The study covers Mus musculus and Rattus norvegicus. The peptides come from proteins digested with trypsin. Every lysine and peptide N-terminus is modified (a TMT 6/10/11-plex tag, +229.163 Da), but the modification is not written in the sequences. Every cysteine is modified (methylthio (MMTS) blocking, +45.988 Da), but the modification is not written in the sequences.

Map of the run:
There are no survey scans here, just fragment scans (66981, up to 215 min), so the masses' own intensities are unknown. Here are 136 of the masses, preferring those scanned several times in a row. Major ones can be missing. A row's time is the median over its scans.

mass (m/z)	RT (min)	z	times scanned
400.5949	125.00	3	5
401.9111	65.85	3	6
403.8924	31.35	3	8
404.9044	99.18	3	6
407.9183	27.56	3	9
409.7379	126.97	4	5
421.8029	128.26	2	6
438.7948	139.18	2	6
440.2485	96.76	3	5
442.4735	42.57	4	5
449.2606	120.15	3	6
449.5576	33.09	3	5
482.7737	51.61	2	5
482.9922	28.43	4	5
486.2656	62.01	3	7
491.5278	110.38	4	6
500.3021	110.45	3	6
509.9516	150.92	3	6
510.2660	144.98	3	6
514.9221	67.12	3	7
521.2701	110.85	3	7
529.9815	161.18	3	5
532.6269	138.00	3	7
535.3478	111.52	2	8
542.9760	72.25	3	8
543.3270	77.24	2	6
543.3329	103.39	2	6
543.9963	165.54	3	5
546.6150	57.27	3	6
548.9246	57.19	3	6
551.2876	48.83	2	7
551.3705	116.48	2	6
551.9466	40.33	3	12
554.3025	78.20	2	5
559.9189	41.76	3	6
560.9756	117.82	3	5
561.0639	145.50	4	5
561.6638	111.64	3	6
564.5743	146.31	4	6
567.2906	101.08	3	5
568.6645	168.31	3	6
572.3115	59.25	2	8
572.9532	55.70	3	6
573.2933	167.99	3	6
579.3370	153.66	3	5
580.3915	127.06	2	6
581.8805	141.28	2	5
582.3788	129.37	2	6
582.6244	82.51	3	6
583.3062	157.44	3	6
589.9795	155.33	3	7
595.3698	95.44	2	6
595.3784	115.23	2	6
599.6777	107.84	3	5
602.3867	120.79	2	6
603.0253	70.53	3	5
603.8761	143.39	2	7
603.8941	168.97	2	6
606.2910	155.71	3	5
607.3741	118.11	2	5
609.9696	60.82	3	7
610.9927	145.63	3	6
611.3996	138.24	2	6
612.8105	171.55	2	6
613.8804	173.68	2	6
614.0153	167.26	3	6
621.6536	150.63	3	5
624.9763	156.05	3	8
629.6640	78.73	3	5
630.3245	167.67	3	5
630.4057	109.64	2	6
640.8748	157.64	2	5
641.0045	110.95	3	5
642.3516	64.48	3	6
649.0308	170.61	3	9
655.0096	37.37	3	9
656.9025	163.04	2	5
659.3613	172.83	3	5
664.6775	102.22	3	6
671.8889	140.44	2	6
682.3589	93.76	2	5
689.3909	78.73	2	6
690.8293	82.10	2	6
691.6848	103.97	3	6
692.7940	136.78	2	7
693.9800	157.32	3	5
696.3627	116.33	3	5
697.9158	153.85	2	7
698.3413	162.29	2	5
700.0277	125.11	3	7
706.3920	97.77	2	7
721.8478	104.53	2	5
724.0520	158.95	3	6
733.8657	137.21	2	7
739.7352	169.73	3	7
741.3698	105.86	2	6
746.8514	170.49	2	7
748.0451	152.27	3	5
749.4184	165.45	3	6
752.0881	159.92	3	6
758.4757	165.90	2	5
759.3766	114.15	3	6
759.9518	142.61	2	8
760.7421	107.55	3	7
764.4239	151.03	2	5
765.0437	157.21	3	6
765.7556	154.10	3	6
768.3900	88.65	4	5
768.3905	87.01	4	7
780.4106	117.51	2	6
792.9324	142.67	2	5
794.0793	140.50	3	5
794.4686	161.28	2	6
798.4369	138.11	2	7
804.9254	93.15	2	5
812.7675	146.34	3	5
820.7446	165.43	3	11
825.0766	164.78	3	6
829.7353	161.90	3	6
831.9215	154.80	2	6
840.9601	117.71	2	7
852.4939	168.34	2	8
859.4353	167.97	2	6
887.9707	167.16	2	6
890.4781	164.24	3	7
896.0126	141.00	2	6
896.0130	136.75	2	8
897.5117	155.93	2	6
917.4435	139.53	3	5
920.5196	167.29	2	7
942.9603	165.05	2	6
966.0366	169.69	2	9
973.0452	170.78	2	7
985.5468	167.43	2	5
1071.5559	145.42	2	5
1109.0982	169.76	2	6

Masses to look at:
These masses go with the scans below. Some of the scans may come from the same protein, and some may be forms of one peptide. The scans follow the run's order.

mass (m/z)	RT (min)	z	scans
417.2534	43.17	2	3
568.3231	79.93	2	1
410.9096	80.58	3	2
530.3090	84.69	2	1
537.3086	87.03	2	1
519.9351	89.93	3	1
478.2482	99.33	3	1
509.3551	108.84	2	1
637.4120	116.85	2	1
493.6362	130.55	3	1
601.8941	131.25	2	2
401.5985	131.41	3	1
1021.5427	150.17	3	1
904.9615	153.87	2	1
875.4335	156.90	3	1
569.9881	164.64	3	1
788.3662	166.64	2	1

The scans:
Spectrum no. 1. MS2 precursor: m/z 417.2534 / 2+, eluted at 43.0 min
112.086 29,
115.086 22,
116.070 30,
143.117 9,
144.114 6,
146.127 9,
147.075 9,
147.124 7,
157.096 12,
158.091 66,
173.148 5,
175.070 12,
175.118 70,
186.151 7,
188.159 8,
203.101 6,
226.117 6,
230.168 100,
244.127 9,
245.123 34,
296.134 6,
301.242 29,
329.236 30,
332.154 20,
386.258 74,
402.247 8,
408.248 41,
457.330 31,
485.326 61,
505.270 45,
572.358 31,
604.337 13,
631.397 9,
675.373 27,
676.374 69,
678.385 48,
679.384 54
Assignment: unassigned

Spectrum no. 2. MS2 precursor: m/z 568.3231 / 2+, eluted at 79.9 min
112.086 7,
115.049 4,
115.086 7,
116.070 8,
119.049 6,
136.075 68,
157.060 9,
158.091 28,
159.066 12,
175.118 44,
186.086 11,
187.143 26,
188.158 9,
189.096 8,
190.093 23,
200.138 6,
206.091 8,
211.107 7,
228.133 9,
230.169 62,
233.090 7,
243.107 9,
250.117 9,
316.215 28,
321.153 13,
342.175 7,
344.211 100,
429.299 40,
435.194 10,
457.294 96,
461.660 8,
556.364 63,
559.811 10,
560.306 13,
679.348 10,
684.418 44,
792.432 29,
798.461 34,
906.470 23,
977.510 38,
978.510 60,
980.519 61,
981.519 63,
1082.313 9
Assignment: NIVQNYR
ID confidence: 99%
Explained peaks:
344.211,b1
457.294,b2
136.075,imm. Y
556.364,b3
230.169,intact tag
684.418,b4
175.118,y1
429.299,a2
798.461,b5
792.432,y6
316.215,a1
158.091,y1-NH3
321.153,y2-NH3
559.811,precursor-NH3++
679.348,y5
435.194,y3-NH3
228.133,VQ internal
243.107,QN internal
342.175,VQN internal
112.086,imm. R-NH3
200.138,VQ-CO internal

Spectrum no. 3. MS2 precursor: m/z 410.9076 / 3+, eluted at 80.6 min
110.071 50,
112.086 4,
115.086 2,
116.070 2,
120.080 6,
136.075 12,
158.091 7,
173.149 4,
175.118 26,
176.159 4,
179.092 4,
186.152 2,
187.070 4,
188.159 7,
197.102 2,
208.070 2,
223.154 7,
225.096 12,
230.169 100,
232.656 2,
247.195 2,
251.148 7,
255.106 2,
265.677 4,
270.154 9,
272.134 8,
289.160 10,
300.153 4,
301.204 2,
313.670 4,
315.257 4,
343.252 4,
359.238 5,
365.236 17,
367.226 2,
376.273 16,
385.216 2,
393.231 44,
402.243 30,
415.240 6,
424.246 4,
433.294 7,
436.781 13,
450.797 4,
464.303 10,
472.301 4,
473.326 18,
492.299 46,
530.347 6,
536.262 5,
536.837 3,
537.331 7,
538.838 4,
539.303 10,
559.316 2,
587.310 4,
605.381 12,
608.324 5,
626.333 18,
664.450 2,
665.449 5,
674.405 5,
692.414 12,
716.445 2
Assignment: YVISHLNR
ID confidence: 99%
Explained peaks:
230.169,intact tag
110.071,imm. H
492.299,b2
393.231,b1
402.243,y3
175.118,y1
626.333,y5
365.236,a1
136.075,imm. Y
692.414,b4
225.096,SH internal
605.381,b3
464.303,a2
289.160,y2
539.303,y4
270.154,y4++
272.134,y2-NH3
223.154,HL-CO internal
158.091,y1-NH3
251.148,HL internal
415.240,b5++
674.405,b4-H2O
608.324,y5-H2O
112.086,imm. R-NH3
313.670,y5++
385.216,y3-NH3
197.102,SH-CO internal

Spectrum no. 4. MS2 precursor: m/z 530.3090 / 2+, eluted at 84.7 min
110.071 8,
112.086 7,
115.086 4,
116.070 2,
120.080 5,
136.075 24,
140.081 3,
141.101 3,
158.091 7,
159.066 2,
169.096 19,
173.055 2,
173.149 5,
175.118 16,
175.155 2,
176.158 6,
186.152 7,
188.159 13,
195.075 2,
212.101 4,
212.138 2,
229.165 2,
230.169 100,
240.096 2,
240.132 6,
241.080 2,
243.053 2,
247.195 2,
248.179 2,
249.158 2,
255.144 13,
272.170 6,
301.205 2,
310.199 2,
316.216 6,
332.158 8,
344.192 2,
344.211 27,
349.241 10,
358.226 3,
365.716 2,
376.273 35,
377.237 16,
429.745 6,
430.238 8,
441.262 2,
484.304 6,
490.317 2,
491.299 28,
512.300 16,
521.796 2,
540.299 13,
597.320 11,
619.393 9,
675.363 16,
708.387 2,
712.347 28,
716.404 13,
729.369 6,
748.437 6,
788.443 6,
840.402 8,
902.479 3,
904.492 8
Assignment: NPAYIPR
ID confidence: 99%
Explained peaks:
230.169,intact tag
344.211,b1
136.075,imm. Y
512.300,b3
175.118,y1
675.363,b4
716.404,y6
255.144,y2-NH3
332.158,PAY internal
112.086,imm. R-NH3
158.091,y1-NH3
788.443,b5
272.170,y2
484.304,a3
316.216,a1
441.262,b2
521.796,precursor-NH3++

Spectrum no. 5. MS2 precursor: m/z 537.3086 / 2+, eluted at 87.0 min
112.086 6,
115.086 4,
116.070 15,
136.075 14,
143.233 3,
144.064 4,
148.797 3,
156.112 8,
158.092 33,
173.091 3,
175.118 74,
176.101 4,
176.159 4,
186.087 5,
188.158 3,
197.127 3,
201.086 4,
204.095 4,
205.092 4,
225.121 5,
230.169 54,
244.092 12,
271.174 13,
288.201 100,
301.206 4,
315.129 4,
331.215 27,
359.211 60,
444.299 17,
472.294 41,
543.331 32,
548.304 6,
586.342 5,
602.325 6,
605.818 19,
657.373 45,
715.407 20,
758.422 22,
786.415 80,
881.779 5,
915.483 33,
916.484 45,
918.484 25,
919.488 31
Assignment: ELANEIR
ID confidence: 65%
Other candidates: ELANELR - 30%
Explained peaks, taking the likeliest candidate:
288.201,y2
786.415,b5
175.118,y1
359.211,b1
230.169,intact tag
657.373,b4
472.294,b2
158.092,y1-NH3
543.331,b3
331.215,a1
758.422,a5
715.407,y6
444.299,a2
271.174,y2-NH3
244.092,NE internal
112.086,imm. R-NH3
602.325,y5
186.087,AN internal
315.129,ANE internal

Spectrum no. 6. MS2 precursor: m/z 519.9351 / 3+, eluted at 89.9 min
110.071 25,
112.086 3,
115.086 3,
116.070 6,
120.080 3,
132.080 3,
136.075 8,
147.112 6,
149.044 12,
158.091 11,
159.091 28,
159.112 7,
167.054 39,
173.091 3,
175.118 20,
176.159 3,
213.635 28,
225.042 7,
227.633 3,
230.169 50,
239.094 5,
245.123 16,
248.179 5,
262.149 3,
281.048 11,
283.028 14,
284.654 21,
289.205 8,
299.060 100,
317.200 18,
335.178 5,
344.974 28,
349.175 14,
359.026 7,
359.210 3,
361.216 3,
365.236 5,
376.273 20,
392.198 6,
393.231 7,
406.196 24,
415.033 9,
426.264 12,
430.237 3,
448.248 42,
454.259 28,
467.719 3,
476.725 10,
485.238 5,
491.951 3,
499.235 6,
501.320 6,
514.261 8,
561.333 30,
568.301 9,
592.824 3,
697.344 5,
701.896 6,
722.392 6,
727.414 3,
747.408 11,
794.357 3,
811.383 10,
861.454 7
Assignment: SHNENWLSVSR
ID confidence: 99%
Explained peaks:
230.169,intact tag
448.248,y4
561.333,y5
454.259,b2
159.091,imm. W
110.071,imm. H
406.196,b5++
284.654,b3++
175.118,y1
317.200,b1
245.123,y2-NH3
349.175,b4++
426.264,a2
158.091,y1-NH3
747.408,y6
811.383,b5
568.301,b3
514.261,precursor-NH3+++
289.205,a1
861.454,y7
499.235,b6++
697.344,b4
794.357,b5-NH3
361.216,y3
227.633,b2++
430.237,y4-H2O
262.149,y2
112.086,imm. R-NH3

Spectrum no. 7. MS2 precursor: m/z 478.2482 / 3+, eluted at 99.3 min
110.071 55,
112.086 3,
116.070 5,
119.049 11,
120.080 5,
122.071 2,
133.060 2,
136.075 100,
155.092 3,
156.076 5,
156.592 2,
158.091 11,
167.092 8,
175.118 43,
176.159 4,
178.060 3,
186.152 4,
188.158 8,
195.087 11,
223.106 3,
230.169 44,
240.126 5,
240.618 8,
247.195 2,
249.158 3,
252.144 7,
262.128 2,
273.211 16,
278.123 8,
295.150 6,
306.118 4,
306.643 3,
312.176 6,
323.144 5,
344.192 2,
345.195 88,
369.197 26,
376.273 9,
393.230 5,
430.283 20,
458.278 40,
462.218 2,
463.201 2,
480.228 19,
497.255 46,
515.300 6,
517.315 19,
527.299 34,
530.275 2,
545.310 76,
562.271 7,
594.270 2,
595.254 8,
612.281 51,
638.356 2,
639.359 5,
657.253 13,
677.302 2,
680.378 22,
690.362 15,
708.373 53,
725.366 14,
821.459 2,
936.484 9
Assignment: DLSYLDQGHR
ID confidence: 99%
Explained peaks:
136.075,imm. Y
345.195,b1
545.310,b3
110.071,imm. H
708.373,b4
612.281,y5
497.255,y4
230.169,intact tag
175.118,y1
458.278,b2
527.299,b3-H2O
369.197,y3
680.378,a4
430.283,a2
517.315,a3
480.228,y4-NH3
690.362,b4-H2O
725.366,y6
158.091,y1-NH3
195.087,GH internal
936.484,b6
167.092,GH-CO internal
240.618,y4-NH3++
595.254,y5-NH3
295.150,y2-NH3
312.176,y2
323.144,QGH internal
112.086,imm. R-NH3
306.643,y5++
821.459,b5
594.270,y5-H2O
156.592,y2++

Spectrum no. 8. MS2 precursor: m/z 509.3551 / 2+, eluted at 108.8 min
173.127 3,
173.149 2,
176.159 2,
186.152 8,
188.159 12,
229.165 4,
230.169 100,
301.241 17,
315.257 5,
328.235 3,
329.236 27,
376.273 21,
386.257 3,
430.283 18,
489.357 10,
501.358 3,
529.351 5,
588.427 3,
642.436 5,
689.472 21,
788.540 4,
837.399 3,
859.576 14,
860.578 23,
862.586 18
Assignment: no peptide assigned

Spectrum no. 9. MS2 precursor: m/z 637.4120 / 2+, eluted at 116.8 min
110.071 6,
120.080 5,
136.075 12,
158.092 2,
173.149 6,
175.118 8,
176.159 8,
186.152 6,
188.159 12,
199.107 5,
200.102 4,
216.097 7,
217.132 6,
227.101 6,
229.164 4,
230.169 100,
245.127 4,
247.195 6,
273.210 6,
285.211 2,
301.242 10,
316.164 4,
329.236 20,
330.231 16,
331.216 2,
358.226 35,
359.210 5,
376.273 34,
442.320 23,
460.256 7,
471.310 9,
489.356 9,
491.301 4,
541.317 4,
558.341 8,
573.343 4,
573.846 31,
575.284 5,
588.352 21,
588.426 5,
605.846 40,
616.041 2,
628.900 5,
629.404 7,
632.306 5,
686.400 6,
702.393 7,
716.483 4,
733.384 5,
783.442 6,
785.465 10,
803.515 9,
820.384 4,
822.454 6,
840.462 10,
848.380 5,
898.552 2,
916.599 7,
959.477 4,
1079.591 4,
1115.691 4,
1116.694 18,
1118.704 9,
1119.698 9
Assignment: QISQVLK
ID confidence: 99%
Explained peaks:
230.169,intact tag
358.226,b1
376.273,y1
330.231,a1
785.465,b5
803.515,y5
489.356,y2
471.310,b2
558.341,b3
916.599,y6
629.404,precursor-NH3++ M+1
686.400,b4
588.426,y3
628.900,precursor-NH3++
541.317,b3-NH3
716.483,y4
898.552,b6
Likely also present: VIPEDGPAAQNPDK (3+), giving b2 442.320, y2 491.301, y3 588.352, y4 702.393, b5 783.442, b6 840.462, b9 1079.591

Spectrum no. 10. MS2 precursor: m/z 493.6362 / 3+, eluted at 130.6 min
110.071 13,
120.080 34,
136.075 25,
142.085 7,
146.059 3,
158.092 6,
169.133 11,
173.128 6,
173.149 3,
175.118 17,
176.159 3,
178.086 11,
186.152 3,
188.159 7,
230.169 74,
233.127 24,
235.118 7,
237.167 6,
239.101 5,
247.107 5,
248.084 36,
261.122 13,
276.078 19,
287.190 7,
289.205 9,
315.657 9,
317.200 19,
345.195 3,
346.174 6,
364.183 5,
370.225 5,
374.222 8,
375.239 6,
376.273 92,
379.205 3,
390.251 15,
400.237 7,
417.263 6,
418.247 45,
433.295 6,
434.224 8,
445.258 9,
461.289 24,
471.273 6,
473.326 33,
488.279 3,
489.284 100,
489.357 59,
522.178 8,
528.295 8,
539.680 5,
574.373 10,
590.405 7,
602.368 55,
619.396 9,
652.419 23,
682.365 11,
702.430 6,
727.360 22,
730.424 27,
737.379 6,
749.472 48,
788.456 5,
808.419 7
Assignment: STALQPYIK
ID confidence: 99%
Explained peaks:
489.284,b3
376.273,y1
230.169,intact tag
489.357,y2
602.368,b4
749.472,y4
418.247,b2
730.424,b5
136.075,imm. Y
461.289,a3
233.127,PY-CO internal
652.419,y3
317.200,b1
390.251,a2
261.122,PY internal
574.373,a4
289.205,a1
400.237,b2-H2O
702.430,a5
471.273,b3-H2O
375.239,y4++

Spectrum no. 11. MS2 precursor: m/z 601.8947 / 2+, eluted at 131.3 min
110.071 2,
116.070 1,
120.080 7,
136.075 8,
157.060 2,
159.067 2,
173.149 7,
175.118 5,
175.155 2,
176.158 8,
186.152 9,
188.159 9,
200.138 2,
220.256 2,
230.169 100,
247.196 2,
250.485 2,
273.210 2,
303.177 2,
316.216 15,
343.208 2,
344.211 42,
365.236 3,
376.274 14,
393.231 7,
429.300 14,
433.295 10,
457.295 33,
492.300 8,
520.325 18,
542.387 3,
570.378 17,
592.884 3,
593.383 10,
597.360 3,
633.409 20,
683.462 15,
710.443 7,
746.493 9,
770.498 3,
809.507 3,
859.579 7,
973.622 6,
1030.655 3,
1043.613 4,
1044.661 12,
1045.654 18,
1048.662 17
Assignment: NLLLSGK
ID confidence: 98%
Explained peaks:
230.169,intact tag
344.211,b1
457.295,b2
633.409,y4
520.325,y3
570.378,b3
316.216,a1
683.462,b4
376.274,y1
429.300,a2
593.383,precursor-NH3++
433.295,y2
746.493,y5
859.579,y6
592.884,precursor-H2O++
365.236,y5-NH3++
542.387,a3
770.498,b5
809.507,b6-H2O

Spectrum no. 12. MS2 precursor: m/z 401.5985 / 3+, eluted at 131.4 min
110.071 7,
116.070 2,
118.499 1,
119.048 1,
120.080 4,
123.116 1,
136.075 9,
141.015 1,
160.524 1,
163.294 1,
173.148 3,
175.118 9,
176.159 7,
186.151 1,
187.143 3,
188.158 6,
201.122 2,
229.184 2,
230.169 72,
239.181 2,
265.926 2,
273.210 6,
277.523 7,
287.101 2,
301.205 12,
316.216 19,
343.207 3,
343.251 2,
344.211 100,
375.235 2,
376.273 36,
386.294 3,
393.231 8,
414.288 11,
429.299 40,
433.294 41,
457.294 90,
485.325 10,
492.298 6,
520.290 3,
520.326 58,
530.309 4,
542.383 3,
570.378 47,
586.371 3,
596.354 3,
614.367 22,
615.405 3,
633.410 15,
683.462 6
The same neutral mass as scan 11, at another charge and at about the same time. The peaks in common include scan 11's b1, b2, b3, b4, y1, y2, y3 and y4.
Assignment: NLLLSGK
ID confidence: 95%
Explained peaks:
344.211,b1
457.294,b2
230.169,intact tag
520.326,y3
570.378,b3
433.294,y2
429.299,a2
376.273,y1
316.216,a1
633.410,y4
683.462,b4
542.383,a3
615.405,y4-H2O
201.122,LS internal

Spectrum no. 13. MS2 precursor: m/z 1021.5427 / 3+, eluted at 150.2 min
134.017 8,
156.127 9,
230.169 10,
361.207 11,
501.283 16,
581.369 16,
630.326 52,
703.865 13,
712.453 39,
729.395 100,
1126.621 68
Assignment: AAEEVPPPSEGLTSAATVPESTPPAAK
ID confidence: 60%
Explained peaks:
729.395,b5
1126.621,y9
630.326,b4
712.453,y5
501.283,b3
230.169,intact tag

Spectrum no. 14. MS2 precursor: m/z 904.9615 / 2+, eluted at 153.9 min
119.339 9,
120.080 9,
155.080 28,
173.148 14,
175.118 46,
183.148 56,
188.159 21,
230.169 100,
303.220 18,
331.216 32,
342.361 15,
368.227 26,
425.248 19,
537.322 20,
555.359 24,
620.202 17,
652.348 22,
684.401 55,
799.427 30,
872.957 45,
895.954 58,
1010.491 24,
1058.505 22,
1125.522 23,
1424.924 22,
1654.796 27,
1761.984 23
Assignment: TSFSVGSDDELGPIR
ID confidence: 99%
Explained peaks:
230.169,intact tag
895.954,precursor-H2O++
684.401,y6
175.118,y1
331.216,b1
799.427,y7
155.080,GP internal
368.227,y3-NH3
1010.491,b8
555.359,y5
1125.522,b9
1058.505,y10
652.348,b4
537.322,a3
425.248,y4-NH3
303.220,a1
120.080,imm. F

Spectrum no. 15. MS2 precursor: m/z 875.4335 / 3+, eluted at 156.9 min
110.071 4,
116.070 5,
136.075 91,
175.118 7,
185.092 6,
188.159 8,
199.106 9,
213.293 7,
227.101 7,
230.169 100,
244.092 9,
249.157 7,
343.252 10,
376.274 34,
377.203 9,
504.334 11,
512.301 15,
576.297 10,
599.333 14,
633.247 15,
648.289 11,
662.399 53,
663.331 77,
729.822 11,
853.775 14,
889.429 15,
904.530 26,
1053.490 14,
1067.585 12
Assignment: M(ox)QASPEYQDYVYLEGTQK
ID confidence: 99%
Explained peaks:
230.169,intact tag
136.075,imm. Y
663.331,b4
662.399,y4
376.274,y1
904.530,y6
889.429,b6
512.301,b3-CH4SO
633.247,PEYQD internal
599.333,b4-CH4SO
1067.585,y7
504.334,y2
576.297,b3
377.203,b1
244.092,QD internal
199.106,PE-CO internal
227.101,PE internal
185.092,SP internal

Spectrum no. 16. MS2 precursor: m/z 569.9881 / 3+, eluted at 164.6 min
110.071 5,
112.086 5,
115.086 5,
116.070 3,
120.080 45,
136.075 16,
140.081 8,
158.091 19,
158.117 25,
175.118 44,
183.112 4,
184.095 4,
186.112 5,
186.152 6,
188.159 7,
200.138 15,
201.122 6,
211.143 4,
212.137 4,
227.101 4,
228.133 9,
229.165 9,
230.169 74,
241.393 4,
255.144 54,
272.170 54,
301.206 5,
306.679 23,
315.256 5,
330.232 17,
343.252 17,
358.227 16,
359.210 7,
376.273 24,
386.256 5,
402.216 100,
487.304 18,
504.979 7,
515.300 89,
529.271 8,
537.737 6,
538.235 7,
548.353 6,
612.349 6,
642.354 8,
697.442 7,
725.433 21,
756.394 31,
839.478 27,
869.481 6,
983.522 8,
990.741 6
Assignment: GDLPLNINIQEPR
ID confidence: 99%
Explained peaks:
402.216,b2
515.300,b3
230.169,intact tag
272.170,y2
255.144,y2-NH3
175.118,y1
756.394,y6
839.478,b6
725.433,b5
158.091,y1-NH3
487.304,a3
200.138,LN-CO internal
228.133,LN internal
529.271,y4
983.522,y8
642.354,y5
697.442,a5
612.349,b4
869.481,y7
112.086,imm. R-NH3
211.143,LP internal
227.101,EP internal

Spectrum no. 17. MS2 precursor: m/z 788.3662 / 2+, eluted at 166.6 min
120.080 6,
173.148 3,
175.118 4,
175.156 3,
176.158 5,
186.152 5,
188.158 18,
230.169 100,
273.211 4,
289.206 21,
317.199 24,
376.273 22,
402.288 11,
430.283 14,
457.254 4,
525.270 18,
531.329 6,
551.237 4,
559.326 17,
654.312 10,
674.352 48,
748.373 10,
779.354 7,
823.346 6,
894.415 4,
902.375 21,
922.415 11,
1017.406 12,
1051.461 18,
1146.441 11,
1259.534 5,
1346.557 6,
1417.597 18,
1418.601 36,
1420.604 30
Assignment: SLEDCVECK
ID confidence: 99%
Explained peaks:
230.169,intact tag
674.352,b4
317.199,b1
376.273,y1
902.375,y5
289.206,a1
1051.461,b7
525.270,y2
559.326,b3
430.283,b2
1017.406,y6
402.288,a2
1146.441,y7
922.415,b6
654.312,y3
779.354,precursor-H2O++
823.346,b5
531.329,a3
1259.534,y8
894.415,a6

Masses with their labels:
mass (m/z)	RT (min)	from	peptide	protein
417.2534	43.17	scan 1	unknown	-
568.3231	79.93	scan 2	NIVQNYR	Sfxn3
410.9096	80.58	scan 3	YVISHLNR	Arhgap35
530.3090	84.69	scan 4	NPAYIPR	Casc3
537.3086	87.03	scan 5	ELANEIR (I or L uncertain)	Arhgap35 (or a close relative)
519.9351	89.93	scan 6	SHNENWLSVSR	Arhgap35
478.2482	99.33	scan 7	DLSYLDQGHR	Arhgap35
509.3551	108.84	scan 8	unknown	-
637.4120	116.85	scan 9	QISQVLK	Arhgap35
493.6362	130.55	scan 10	STALQPYIK	Arhgap35
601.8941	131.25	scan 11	NLLLSGK	Sfxn3
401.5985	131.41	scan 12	NLLLSGK	Sfxn3
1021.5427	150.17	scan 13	AAEEVPPPSEGLTSAATVPESTPPAAK (uncertain)	Casc3, if the peptide is right
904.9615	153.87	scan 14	TSFSVGSDDELGPIR	Arhgap35
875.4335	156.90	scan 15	M(ox)QASPEYQDYVYLEGTQK	Arhgap35
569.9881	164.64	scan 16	GDLPLNINIQEPR	Sfxn3
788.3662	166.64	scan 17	SLEDCVECK	Arhgap35

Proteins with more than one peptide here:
- Scans 2, 11, 12 and 16: 3 peptides of Sideroflexin-3 (Sfxn3, Q9JHY2, Rattus norvegicus). These scans cover residues 2-14, 35-41 and 48-54 of its 321 residues.
- Scans 3, 5, 6, 7, 9, 10, 14, 15 and 17: 9 peptides of Rho GTPase-activating protein 35 (Arhgap35, P81128, Rattus norvegicus). These scans cover residues 82-90, 110-118, 287-297, 299-316, 611-617, 750-756, 1055-1064, 1173-1187 and 1374-1381 of its 1499 residues. 1 of the peptides could also come from a close relative.